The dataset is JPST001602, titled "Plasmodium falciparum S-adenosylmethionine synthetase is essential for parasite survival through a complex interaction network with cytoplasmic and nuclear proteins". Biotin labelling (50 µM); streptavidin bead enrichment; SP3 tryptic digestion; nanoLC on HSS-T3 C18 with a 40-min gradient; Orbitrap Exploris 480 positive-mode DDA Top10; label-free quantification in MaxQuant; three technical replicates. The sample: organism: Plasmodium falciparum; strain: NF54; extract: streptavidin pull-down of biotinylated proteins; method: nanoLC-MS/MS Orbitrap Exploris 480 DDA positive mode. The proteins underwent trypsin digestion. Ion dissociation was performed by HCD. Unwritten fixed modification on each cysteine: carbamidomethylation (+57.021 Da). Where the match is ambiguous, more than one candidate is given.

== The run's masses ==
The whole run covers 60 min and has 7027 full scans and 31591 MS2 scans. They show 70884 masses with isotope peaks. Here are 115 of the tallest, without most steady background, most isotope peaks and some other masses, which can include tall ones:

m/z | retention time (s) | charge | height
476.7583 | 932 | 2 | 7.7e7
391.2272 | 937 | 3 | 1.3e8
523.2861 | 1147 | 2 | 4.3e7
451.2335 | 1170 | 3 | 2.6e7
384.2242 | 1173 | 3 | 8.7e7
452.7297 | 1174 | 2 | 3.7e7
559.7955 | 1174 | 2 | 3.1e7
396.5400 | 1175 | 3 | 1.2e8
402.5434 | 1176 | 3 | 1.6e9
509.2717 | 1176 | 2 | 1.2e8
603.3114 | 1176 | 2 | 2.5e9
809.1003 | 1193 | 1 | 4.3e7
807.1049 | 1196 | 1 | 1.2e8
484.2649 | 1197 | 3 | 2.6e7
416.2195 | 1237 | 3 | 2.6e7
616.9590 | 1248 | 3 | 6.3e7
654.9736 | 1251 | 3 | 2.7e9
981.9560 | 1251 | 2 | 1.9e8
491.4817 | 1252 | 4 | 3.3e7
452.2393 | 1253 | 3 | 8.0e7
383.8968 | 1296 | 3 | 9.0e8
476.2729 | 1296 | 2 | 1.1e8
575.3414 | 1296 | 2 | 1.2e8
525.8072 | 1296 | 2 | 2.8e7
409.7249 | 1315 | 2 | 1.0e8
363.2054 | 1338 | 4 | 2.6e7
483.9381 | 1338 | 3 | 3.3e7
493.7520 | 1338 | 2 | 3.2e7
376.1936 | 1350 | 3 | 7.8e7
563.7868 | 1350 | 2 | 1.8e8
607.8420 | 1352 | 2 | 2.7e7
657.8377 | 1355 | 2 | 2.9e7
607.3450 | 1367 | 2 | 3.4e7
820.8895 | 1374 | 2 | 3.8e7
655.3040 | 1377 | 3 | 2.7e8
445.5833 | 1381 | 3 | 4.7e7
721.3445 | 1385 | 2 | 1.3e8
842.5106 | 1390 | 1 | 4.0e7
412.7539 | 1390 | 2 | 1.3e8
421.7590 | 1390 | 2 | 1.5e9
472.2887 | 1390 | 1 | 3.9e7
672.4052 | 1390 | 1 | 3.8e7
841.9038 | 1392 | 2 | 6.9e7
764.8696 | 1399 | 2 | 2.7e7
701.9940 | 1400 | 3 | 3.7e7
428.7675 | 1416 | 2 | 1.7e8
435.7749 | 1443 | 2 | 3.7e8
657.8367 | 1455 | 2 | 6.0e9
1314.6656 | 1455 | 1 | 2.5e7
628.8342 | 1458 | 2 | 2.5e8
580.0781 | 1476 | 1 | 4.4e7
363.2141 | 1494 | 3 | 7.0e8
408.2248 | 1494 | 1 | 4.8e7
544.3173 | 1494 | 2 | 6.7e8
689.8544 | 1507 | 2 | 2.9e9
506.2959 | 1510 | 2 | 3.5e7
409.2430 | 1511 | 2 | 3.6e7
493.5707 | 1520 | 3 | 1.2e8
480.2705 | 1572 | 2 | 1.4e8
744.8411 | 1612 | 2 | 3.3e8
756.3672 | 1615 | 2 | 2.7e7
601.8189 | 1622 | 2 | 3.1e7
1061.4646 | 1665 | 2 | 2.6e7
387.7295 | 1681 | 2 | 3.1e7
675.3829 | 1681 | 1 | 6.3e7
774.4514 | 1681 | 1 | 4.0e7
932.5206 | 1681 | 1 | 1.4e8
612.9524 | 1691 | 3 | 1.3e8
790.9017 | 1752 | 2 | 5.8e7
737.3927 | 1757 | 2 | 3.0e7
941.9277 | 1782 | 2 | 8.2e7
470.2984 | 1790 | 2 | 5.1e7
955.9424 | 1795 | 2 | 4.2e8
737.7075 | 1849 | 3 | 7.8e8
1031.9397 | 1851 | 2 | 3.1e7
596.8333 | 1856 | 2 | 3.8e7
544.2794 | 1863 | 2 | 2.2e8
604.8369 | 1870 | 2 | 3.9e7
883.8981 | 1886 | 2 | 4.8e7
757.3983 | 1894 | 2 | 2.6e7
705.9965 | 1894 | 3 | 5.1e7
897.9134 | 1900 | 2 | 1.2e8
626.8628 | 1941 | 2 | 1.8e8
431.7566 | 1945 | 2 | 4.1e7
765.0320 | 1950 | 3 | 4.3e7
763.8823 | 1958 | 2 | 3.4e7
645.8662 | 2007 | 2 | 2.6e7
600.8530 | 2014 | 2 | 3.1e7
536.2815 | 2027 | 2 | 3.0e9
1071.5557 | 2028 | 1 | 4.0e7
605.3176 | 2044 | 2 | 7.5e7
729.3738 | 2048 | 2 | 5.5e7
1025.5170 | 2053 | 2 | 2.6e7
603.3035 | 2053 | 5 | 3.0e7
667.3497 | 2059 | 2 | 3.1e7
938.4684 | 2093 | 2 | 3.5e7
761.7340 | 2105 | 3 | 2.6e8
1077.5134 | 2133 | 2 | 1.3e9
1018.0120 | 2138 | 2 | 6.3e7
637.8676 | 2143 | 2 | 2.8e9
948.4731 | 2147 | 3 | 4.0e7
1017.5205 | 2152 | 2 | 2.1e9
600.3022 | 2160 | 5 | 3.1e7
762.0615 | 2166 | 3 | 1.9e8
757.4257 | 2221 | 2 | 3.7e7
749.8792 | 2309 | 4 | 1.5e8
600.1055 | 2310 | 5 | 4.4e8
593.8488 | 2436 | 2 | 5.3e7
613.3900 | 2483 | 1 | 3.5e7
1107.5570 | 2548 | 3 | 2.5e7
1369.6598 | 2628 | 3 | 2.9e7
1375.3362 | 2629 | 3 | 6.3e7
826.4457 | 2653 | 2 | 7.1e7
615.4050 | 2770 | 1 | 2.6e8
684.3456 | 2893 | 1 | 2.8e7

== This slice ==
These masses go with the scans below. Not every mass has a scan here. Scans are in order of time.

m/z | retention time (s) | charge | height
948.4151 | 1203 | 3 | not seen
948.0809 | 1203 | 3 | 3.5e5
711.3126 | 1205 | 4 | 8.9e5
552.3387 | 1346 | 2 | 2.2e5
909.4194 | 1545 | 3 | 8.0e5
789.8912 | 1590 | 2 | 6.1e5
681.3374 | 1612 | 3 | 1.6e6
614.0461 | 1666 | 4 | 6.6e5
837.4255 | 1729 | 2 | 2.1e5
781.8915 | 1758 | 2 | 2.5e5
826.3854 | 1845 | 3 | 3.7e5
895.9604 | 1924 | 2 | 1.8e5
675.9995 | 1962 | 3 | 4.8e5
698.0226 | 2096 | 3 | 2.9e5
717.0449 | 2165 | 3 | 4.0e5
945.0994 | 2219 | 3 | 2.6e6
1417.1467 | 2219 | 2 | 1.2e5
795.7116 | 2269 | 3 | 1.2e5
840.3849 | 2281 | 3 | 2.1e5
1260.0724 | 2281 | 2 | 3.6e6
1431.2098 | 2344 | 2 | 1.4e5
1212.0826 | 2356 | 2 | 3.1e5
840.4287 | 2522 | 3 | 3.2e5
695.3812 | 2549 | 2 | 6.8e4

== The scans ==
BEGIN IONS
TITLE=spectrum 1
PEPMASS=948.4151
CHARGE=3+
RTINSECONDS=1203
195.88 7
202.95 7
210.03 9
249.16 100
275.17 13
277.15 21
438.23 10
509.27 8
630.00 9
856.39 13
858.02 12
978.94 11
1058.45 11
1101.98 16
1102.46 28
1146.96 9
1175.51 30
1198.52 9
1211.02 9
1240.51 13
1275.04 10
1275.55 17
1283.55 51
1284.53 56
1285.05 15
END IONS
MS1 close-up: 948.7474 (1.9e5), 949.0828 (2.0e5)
Likeliest peptide: YISEFSCDEGKKEASNCAQEAYQK via the M+1 peak
Conf.: 0.90
Annotation: 249.16: a2, 1284.53: b22(2+), 1283.55: y22(2+), 1175.51: y20(2+), 277.15: b2, 1275.55: b22-H2O(2+), 1101.98: y19(2+), 856.39: y15(2+), 275.17: y2, 1058.45: y18(2+), 438.23: y3, 1275.04: y22-NH3(2+), 1198.52: y10, 509.27: y4

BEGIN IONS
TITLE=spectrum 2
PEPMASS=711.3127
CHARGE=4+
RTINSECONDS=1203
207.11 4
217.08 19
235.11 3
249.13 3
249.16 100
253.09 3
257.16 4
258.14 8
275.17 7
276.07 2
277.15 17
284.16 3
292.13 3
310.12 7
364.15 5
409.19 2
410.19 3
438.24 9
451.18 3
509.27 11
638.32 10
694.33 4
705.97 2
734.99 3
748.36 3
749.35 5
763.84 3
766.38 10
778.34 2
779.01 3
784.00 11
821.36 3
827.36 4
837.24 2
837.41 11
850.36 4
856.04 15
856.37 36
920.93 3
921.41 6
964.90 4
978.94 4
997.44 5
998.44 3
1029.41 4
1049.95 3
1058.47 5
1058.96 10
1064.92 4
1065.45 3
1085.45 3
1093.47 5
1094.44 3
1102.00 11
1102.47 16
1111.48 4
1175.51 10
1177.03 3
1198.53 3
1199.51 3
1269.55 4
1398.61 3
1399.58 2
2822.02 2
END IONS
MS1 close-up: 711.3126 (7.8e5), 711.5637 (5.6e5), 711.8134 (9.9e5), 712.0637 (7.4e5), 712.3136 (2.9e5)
Likeliest peptide: YISEFSCDEGKKEASNCAQEAYQK
Conf.: 0.99
Annotation: 249.16: a2, 217.08: SE internal, 277.15: b2, 856.04: y22(3+), 784.00: y20(3+), 509.27: y4, 837.41: y7, 638.32: y5, 766.38: y6, 1175.51: y20(2+), 1058.96: y18(2+) isotope, 438.24: y3, 258.14: y2-NH3, 275.17: y2, 1058.47: y18(2+), 997.44: y8, 364.15: SEF internal, 749.35: y6-NH3, 1093.47: y9-H2O, 1111.48: y9, 257.16: y2-H2O, 1269.55: y11, 207.11: FS-CO internal, 734.99: y19(3+), 235.11: FS internal, 763.84: y13(2+), 1049.95: y18-NH3(2+), 1094.44: y9-NH3, 748.36: y6-H2O, 292.13: YQ internal, 1198.53: y10, 920.93: y16(2+), 1398.61: y12, 451.18: SEFS internal, 778.34: b13-H2O(2+), 705.97: y18(3+), 276.07: CD internal

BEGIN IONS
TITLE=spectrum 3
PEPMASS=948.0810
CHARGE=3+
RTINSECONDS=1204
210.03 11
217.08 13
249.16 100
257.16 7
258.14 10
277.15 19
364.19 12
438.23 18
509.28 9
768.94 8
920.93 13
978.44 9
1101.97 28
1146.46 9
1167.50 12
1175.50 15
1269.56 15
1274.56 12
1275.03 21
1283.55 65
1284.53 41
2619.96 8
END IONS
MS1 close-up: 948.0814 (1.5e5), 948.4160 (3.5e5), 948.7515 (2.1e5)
The same neutral mass as scan 2, at another charge and at about the same time. Shared peaks include that scan's b2, y3, y4, y11, y16(2+) and y20(2+).
Likeliest peptide: YISEFSCDEGKKEASNCAQEAYQK
Conf.: 0.90
Annotation: 249.16: a2, 1283.55: y22(2+), 1284.53: b22(2+), 1101.97: y19(2+), 1275.03: y22-NH3(2+), 277.15: b2, 438.23: y3, 1175.50: y20(2+), 1269.56: y11, 217.08: SE internal, 920.93: y16(2+), 364.19: b3, 1167.50: b20(2+), 1274.56: y22-H2O(2+), 258.14: y2-NH3, 509.28: y4, 978.44: y17(2+), 257.16: y2-H2O

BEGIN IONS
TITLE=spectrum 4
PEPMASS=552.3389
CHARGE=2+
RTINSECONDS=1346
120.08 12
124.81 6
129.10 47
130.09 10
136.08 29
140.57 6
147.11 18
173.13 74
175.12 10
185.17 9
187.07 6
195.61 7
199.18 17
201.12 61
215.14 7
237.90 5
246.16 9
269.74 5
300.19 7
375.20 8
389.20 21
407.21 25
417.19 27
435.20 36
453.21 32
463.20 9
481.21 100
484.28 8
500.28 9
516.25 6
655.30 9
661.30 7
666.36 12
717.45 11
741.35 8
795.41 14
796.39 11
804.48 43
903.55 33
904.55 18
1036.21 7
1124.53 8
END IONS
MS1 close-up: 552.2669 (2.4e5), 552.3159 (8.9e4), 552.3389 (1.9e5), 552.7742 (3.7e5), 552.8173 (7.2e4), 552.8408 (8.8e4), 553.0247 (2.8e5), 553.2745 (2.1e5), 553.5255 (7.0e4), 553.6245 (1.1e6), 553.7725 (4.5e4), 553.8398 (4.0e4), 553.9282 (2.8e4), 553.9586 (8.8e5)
Likeliest peptide: SLVSSEIIKK
Conf.: 0.90
Annotation: 173.13: a2, 201.12: b2, 129.10: y1-H2O, 804.48: y7, 903.55: y8, 147.11: y1, 717.45: y6, 130.09: y1-NH3, 300.19: b3

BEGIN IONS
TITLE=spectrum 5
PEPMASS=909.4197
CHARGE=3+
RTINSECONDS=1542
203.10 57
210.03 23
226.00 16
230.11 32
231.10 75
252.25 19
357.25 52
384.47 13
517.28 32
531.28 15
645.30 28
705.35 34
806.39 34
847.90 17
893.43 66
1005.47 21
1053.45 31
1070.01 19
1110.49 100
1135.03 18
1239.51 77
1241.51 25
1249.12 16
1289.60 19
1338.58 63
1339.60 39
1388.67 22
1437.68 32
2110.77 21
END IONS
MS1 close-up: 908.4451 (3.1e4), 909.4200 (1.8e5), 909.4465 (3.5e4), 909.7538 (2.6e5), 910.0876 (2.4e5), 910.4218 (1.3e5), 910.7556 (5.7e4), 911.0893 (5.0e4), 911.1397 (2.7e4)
Likeliest peptide: TETQEESLNKEVVEGCSTGMCPLK
Conf.: 0.99
Annotation: 1110.49: y10, 1239.51: y11, 231.10: b2, 893.43: y8, 1338.58: y12, 203.10: a2, 357.25: y3, 705.35: y6, 806.39: y7, 230.11: TQ internal, 517.28: y4, 1437.68: y13, 1053.45: y9, 645.30: b11(2+), 1388.67: b12, 1289.60: b11, 847.90: y15(2+)

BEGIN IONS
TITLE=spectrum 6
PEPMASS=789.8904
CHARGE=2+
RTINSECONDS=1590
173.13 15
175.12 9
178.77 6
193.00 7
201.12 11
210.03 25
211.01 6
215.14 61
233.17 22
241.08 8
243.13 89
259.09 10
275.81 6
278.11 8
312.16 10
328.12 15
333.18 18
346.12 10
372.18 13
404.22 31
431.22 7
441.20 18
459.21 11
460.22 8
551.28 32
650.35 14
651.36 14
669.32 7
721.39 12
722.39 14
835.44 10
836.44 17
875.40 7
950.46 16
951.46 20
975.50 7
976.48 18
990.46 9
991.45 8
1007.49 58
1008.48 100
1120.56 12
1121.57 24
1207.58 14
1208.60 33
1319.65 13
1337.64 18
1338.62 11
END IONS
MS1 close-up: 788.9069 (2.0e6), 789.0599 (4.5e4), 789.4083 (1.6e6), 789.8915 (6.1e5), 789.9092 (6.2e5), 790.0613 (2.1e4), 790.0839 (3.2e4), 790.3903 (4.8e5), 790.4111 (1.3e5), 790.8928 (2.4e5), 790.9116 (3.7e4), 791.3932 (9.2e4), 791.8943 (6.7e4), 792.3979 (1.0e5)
Likeliest peptide: IEESLGN(+0.98)NAVFAGEK
Conf.: 0.75
Alternatives: IEESLGNN(+0.98)AVFAGEK 0.25
Too few site-determining ions to place the modification firmly.
Annotation, taking the likeliest candidate: 243.13: b2, 215.14: a2, 1007.49: y10, 551.28: y5, 404.22: y4, 441.20: b4-H2O, 333.18: y3, 950.46: y9, 328.12: EES-H2O internal, 173.13: SL-CO internal, 1207.58: y12, 650.35: y6, 372.18: b3, 721.39: y7, 1120.56: y11, 201.12: SL internal, 459.21: b4, 346.12: EES internal, 259.09: EE internal, 835.44: y8, 990.46: y10-NH3, 241.08: EE-H2O internal

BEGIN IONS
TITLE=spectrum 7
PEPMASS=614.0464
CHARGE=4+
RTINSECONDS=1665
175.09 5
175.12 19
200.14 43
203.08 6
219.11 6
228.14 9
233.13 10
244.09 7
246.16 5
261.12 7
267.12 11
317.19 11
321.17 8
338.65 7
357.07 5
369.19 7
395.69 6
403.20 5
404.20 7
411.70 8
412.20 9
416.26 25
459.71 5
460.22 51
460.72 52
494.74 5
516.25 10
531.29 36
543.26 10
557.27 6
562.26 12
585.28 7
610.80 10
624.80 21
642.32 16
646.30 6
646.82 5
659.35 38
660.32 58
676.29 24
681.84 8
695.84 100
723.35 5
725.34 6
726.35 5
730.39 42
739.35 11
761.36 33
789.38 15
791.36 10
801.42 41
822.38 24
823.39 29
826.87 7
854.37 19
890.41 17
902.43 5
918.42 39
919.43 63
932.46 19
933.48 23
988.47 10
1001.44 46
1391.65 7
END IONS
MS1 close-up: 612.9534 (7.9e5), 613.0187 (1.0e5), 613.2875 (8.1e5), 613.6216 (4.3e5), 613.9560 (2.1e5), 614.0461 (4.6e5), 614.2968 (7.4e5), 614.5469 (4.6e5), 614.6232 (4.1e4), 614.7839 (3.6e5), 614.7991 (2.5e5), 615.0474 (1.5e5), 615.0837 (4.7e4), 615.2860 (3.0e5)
Likeliest peptide: VKADRDESSPYAAMMAAQDVAAR
Conf.: 0.99
Annotation: 695.84: b13(2+), 660.32: b12(2+), 200.14: KA internal, 730.39: y7, 801.42: y8, 659.35: y6, 531.29: y5, 761.36: b14(2+), 416.26: y4, 624.80: b11(2+), 175.12: y1, 932.46: y9, 642.32: y6-NH3, 317.19: y3, 233.13: PY-CO internal, 988.47: b9, 543.26: b10(2+), 321.17: y6-H2O(2+), 244.09: QD internal, 261.12: PY internal, 826.87: b15(2+), 203.08: AM internal, 175.09: AM-CO internal, 494.74: b9(2+), 246.16: y2, 403.20: PYAA internal

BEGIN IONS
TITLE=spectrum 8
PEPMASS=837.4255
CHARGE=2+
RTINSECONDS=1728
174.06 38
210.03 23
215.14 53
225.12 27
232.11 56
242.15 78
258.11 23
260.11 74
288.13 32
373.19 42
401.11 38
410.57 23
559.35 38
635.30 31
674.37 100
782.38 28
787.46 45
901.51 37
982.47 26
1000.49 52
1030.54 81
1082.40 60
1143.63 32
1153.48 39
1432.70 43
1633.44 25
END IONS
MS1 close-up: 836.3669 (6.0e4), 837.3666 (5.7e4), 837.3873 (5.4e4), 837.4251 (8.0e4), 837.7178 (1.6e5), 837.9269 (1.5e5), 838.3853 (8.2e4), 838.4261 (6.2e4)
Likeliest peptide: IQECIENIN(+0.98)GEIIK
Conf.: 0.99
Annotation: 674.37: y6, 1030.54: y9, 242.15: b2, 1000.49: b8, 787.46: y7, 1432.70: y12, 559.35: y5, 901.51: y8, 1143.63: y10, 225.12: b2-NH3, 982.47: b8-H2O, 258.11: QE internal

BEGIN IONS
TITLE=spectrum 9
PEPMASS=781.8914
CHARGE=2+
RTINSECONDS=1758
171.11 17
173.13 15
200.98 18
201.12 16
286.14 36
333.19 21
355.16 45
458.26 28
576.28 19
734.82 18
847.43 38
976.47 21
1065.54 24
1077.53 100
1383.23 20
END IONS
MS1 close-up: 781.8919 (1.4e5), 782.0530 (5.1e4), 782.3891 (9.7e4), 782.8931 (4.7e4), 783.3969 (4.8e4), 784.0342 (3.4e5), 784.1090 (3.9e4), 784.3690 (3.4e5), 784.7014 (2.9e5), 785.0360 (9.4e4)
Likeliest peptide: LGDSITEGTINEWK
Conf.: 0.99
Annotation: 1077.53: y9, 355.16: b4-H2O, 847.43: y7, 286.14: b3, 976.47: y8, 333.19: y2, 576.28: y4, 171.11: b2, 201.12: SI internal, 173.13: SI-CO internal

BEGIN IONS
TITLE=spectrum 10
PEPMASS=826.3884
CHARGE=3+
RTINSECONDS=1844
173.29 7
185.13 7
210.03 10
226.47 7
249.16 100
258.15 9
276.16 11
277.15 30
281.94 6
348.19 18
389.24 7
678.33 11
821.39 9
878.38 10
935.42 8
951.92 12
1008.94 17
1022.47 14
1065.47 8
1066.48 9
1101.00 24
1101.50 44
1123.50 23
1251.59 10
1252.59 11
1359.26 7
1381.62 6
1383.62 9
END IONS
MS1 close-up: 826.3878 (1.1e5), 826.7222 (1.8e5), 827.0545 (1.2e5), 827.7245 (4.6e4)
Likeliest peptide: YIALNFDEEMKTSEQSSDIEK
Conf.: 0.99
Annotation: 249.16: a2, 1101.50: b19(2+), 277.15: b2, 1101.00: y19(2+), 1123.50: y10, 348.19: b3, 1008.94: y17(2+), 1022.47: y9, 951.92: y16(2+), 1252.59: y11 isotope, 276.16: y2, 678.33: y6, 878.38: y15(2+), 1251.59: y11, 258.15: y2-H2O, 935.42: y8, 1065.47: y18(2+), 389.24: y3, 185.13: IA internal

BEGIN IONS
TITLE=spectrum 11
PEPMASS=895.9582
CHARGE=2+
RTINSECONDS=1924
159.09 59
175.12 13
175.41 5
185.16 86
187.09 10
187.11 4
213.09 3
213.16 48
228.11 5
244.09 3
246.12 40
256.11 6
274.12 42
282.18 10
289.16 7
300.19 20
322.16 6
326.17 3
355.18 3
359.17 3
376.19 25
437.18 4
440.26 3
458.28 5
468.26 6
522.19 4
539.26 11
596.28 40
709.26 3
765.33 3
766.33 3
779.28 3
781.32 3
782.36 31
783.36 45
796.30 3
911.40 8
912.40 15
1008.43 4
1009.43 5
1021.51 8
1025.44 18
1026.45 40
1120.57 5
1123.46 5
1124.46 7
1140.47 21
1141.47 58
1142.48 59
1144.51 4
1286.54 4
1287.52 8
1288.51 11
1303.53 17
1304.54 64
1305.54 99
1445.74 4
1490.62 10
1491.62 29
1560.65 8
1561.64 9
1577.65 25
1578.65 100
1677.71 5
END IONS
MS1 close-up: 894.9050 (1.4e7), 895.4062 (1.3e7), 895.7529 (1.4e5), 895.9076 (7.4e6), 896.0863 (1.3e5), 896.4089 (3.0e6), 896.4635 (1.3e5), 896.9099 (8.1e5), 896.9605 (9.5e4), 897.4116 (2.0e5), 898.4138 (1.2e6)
Likeliest peptide: MLTPDIVGAEQYQVAR
Conf.: 0.90
Annotation: 175.12: y1, 1021.51: y9, 1120.57: y10, 1445.74: y13
Probable second peptide in the scan: LVSWYDNEWGYSNR (2+, m/z 894.90): 213.16: b2, 289.16: y2, 300.19: b3, 376.19: y3, 539.26: y4, 596.28: y5, 782.36: y6, 911.40: y7, 1025.44: y8, 1140.47: y9, 1303.53: y10

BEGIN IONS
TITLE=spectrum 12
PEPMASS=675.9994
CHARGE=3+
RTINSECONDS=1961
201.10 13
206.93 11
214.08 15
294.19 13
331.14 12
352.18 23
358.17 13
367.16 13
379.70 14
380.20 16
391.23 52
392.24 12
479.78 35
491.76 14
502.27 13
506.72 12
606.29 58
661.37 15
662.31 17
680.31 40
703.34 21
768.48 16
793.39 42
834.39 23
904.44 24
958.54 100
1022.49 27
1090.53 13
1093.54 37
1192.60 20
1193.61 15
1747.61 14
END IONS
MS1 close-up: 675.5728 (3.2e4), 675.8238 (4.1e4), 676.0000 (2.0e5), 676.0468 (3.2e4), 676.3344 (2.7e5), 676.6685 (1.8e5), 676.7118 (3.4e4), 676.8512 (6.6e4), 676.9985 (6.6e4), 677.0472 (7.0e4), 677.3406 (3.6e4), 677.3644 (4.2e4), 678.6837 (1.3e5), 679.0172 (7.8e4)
Likeliest peptide: TDKFNPMVATQLCEPFK
Conf.: 0.99
Annotation: 606.29: b5, 391.23: y3, 793.39: y6, 680.31: y5, 1093.54: y9, 1022.49: y8, 352.18: b6(2+), 834.39: b7, 703.34: b6, 1192.60: y10, 662.31: y11(2+), 294.19: y2, 502.27: y4-H2O

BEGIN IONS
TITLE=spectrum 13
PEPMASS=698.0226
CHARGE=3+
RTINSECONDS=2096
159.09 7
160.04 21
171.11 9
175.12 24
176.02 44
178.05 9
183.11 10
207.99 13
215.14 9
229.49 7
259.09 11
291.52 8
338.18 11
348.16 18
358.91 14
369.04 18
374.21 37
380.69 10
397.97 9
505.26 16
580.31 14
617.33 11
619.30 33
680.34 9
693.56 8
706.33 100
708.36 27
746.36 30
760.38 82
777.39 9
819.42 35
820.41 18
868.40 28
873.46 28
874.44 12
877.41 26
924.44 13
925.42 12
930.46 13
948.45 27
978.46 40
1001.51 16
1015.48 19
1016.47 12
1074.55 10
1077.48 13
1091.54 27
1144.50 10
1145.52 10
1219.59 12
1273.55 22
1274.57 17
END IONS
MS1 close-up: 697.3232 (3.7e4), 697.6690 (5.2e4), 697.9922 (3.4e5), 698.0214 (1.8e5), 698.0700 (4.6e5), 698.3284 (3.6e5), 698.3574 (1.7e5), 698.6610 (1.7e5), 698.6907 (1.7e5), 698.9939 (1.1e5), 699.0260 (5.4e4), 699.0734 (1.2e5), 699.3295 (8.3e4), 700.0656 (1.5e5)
Likeliest peptide: RINFNDIQLTMEDEVVR
Conf.: 0.99
Annotation: 760.38: b6, 978.46: y8, 746.36: y6, 873.46: b7, 1091.54: y9, 877.41: y7, 175.12: y1, 1001.51: b8, 1219.59: y10, 617.33: y5, 380.69: b6(2+)
Probable second peptide in the scan: ISHLEQCFEELSNMAAGR (3+, m/z 697.99): 338.18: b3, 374.21: y4, 505.26: y5, 580.31: b5, 619.30: y6, 706.33: y7, 819.42: y8, 868.40: b7, 948.45: y9, 1144.50: b9, 1273.55: b10

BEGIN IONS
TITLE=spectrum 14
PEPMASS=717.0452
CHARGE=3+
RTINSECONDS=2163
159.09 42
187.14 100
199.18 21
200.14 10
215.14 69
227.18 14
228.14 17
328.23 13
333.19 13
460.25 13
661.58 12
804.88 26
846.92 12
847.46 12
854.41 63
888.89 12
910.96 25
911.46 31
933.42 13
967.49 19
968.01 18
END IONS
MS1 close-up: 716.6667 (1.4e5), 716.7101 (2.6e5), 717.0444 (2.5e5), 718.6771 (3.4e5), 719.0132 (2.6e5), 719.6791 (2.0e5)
Likeliest peptide: TLILVDEIDDEIKKECSK via the M+1 peak
Conf.: 0.60
Alternatives: other 0.40
Annotation: 187.14: a2, 215.14: b2, 854.41: y14(2+), 911.46: y15(2+) isotope, 804.88: y13(2+), 910.96: y15(2+), 199.18: LI-CO internal, 967.49: y16(2+), 227.18: LI internal, 328.23: b3

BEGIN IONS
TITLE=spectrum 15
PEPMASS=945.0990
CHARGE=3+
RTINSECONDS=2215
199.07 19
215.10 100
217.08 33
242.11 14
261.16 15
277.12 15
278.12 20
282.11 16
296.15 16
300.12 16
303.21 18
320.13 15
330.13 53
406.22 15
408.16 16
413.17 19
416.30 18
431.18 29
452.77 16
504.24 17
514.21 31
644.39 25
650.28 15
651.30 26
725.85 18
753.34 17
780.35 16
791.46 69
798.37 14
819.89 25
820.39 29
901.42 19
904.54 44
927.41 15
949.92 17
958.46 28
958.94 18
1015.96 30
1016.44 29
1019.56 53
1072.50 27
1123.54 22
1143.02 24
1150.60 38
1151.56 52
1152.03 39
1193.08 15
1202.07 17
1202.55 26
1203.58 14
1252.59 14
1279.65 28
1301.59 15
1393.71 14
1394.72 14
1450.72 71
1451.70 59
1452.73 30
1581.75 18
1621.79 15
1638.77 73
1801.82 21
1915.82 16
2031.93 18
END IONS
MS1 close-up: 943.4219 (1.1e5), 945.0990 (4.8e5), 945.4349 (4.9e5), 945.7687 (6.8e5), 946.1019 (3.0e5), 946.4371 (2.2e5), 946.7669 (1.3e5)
Likeliest peptide: DVDTTGTLDNYGMGNEMDIFNNLKR
Conf.: 0.99
Annotation: 215.10: b2, 1638.77: y14, 1450.72: y12, 791.46: y6, 330.13: b3, 1019.56: y8, 904.54: y7, 1150.60: y9, 217.08: DT internal, 514.21: b5-H2O, 1015.96: y17(2+), 820.39: y14(2+) isotope, 431.18: b4, 1279.65: y10, 958.46: y16(2+), 1072.50: y18(2+), 644.39: y5, 819.89: y14(2+), 1143.02: y20-NH3(2+), 1801.82: y15, 901.42: y15(2+), 199.07: DT-H2O internal, 413.17: b4-H2O, 416.30: y3, 725.85: y12(2+), 303.21: y2, 1581.75: y13, 1202.07: y21(2+), 949.92: y16-NH3(2+), 452.77: y7(2+), 261.16: IF internal, 1301.59: y23-NH3(2+), 1394.72: y11 isotope, 1252.59: y22(2+), 1393.71: y11

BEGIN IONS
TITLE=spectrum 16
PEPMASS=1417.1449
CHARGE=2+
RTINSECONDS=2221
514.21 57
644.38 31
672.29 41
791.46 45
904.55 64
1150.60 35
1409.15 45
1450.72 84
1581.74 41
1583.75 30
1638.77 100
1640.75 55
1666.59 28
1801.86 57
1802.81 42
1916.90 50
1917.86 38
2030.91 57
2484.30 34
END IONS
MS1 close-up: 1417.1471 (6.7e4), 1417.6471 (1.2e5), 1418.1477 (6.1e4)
The same neutral mass as scan 15, in a different charge state and at about the same time. The peaks in common include that scan's y5, y6, y7, y9, y12, y13, y14 and y15.
Likeliest peptide: DVDTTGTLDNYGMGNEMDIFNNLKR
Conf.: 0.90
Annotation: 1638.77: y14, 1450.72: y12, 904.55: y7, 1801.86: y15, 2030.91: y17, 514.21: b5-H2O, 791.46: y6, 672.29: b7-H2O, 1581.74: y13, 1150.60: y9, 644.38: y5

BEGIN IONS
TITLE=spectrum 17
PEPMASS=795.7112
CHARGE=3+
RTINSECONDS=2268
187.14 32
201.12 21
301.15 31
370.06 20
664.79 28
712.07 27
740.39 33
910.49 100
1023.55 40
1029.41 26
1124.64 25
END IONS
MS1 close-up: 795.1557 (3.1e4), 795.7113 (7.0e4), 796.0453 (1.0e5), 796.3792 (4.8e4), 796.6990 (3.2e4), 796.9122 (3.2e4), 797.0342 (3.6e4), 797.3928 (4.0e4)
Likeliest peptide: N(+0.98)GGVPHDMYGMTTLGIETYISK
Conf.: 0.60
Alternatives: other 0.40
Annotation: 910.49: y8, 1023.55: y9, 740.39: y6, 1029.41: b10, 1124.64: y10, 201.12: IS internal

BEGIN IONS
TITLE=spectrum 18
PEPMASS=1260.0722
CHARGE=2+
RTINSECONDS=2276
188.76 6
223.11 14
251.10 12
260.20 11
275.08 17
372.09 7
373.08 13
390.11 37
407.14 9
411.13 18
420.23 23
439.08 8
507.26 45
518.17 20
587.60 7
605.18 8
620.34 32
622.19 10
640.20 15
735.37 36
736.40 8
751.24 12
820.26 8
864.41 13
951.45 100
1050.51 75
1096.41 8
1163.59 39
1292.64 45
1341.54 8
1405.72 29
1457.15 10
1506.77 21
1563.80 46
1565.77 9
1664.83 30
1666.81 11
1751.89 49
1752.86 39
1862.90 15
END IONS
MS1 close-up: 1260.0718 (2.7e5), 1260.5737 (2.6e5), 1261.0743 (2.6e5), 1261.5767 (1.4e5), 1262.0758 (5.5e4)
Likeliest peptide: SYCNDQSTGTLEIVSEDLSCLK
Conf.: 0.99
Annotation: 951.45: y8, 1050.51: y9, 1751.89: y16, 1563.80: y14, 507.26: y4, 1292.64: y11, 1163.59: y10, 390.11: CND internal, 735.37: y6, 620.34: y5, 1664.83: y15, 1405.72: y12, 420.23: y3, 1506.77: y13, 518.17: CNDQ internal, 411.13: b3, 275.08: CN internal, 640.20: b5, 1862.90: y17-NH3, 223.11: a2, 864.41: y7, 251.10: b2, 751.24: b6-NH3, 260.20: y2, 622.19: b5-H2O, 1096.41: b10-H2O

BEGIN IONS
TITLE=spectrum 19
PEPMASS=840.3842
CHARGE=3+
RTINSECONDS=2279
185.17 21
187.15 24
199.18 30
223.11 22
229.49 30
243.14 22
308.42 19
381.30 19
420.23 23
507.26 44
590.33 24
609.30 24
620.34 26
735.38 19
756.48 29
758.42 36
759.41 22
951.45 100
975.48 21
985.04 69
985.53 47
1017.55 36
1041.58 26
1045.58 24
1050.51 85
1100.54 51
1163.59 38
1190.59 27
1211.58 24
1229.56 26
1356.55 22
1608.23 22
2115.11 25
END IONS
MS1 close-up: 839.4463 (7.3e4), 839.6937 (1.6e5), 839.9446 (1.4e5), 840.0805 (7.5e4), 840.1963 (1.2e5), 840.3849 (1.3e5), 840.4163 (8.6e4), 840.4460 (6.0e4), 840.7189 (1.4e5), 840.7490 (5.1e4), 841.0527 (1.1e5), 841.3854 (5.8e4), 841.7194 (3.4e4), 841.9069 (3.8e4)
The same neutral mass as scan 18, at another charge and at about the same time. Recurring here: scan 18's y3, y4, y5, y6, y8, y9 and y10.
Likeliest peptide: SYCNDQSTGTLEIVSEDLSCLK
Conf.: 0.90
Annotation: 951.45: y8, 1050.51: y9, 507.26: y4, 1163.59: y10, 620.34: y5, 420.23: y3, 223.11: a2, 1356.55: b12, 735.38: y6

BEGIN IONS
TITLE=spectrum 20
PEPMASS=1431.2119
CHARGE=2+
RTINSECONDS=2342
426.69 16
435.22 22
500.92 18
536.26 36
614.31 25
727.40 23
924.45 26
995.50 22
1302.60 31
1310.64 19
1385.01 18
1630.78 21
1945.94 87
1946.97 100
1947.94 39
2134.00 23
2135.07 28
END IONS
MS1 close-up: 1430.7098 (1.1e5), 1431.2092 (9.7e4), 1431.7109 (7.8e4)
Likeliest peptide: TIVADNLSTPFATNLCFATTSVTSGSGK via the M+1 peak
Conf.: 0.90
Annotation: 1945.94: y19, 536.26: y6, 1302.60: y13, 924.45: y10, 614.31: b6, 727.40: b7, 2134.00: y21, 435.22: y5, 995.50: y11, 1630.78: y16

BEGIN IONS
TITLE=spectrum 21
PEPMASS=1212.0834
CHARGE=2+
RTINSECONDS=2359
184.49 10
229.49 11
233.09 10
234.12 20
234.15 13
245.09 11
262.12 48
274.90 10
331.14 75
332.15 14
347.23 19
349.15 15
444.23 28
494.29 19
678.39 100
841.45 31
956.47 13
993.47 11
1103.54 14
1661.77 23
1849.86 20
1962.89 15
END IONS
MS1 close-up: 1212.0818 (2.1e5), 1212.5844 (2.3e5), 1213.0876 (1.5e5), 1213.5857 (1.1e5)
Likeliest peptide: NFSILSTSNNQNFDYPSFLSK
Conf.: 0.90
Annotation: 678.39: y6, 331.14: b3-H2O, 262.12: b2, 841.45: y7, 444.23: b4-H2O, 234.12: a2, 347.23: y3, 494.29: y4, 349.15: b3, 1103.54: y9, 956.47: y8, 234.15: y2, 245.09: b2-NH3

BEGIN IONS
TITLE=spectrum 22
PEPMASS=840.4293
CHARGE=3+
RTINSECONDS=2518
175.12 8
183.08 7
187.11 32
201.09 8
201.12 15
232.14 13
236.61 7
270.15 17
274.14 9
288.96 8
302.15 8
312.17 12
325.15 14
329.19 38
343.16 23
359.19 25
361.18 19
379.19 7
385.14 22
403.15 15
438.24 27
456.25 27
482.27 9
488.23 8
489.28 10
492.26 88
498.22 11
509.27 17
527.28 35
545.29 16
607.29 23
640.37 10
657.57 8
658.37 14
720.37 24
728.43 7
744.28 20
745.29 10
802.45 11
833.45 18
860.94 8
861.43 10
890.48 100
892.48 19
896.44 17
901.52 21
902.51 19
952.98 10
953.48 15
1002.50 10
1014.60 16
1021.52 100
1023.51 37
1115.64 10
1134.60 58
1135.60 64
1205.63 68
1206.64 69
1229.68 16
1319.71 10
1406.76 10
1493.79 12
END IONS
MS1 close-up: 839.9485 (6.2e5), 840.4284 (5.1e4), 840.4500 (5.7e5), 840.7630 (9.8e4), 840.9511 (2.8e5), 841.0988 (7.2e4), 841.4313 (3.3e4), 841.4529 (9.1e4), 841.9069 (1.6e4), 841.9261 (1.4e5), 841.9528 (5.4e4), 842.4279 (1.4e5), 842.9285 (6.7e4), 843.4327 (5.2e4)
Likeliest peptide: EASDIVLADDNFNTIVEAIKEGR
Conf.: 0.99
Annotation: 385.14: b4-H2O, 901.52: y8, 361.18: y3, 896.44: y16(2+), 1014.60: y9, 1229.68: y11, 953.48: y17(2+) isotope, 403.15: b4, 232.14: y2, 498.22: b5-H2O, 802.45: y7, 1115.64: y10, 489.28: y4, 952.98: y17(2+), 175.12: y1, 860.94: y15(2+), 201.09: b2, 183.08: b2-H2O

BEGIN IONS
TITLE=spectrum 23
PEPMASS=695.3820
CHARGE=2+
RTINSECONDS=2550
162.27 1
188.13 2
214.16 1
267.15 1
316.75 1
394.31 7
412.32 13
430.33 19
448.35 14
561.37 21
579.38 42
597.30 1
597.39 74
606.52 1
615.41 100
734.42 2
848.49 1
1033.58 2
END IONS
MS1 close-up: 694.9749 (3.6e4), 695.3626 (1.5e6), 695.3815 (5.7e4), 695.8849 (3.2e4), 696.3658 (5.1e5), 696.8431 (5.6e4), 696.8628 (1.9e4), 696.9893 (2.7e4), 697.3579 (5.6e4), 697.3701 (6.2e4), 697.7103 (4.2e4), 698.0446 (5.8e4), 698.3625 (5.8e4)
Likeliest peptide: unassigned

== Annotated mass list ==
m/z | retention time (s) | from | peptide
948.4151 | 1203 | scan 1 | YISEFSCDEGKKEASNCAQEAYQK via the M+1 peak
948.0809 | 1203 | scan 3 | YISEFSCDEGKKEASNCAQEAYQK
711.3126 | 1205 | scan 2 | YISEFSCDEGKKEASNCAQEAYQK
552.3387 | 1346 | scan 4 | SLVSSEIIKK
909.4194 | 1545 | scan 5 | TETQEESLNKEVVEGCSTGMCPLK
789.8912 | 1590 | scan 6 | IEESLGN(+0.98)NAVFAGEK (site uncertain)
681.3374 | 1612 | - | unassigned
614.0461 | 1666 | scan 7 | VKADRDESSPYAAMMAAQDVAAR
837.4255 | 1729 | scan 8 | IQECIENIN(+0.98)GEIIK
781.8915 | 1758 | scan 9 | LGDSITEGTINEWK
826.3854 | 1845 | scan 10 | YIALNFDEEMKTSEQSSDIEK
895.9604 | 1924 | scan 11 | MLTPDIVGAEQYQVAR
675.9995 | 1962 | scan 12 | TDKFNPMVATQLCEPFK
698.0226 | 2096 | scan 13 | RINFNDIQLTMEDEVVR
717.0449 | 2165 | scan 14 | TLILVDEIDDEIKKECSK via the M+1 peak (uncertain)
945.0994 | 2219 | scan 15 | DVDTTGTLDNYGMGNEMDIFNNLKR
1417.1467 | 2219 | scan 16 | DVDTTGTLDNYGMGNEMDIFNNLKR
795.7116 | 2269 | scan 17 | N(+0.98)GGVPHDMYGMTTLGIETYISK (uncertain)
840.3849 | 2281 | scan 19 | SYCNDQSTGTLEIVSEDLSCLK
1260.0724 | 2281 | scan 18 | SYCNDQSTGTLEIVSEDLSCLK
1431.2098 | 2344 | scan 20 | TIVADNLSTPFATNLCFATTSVTSGSGK via the M+1 peak
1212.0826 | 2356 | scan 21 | NFSILSTSNNQNFDYPSFLSK
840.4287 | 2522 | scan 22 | EASDIVLADDNFNTIVEAIKEGR
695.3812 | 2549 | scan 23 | unassigned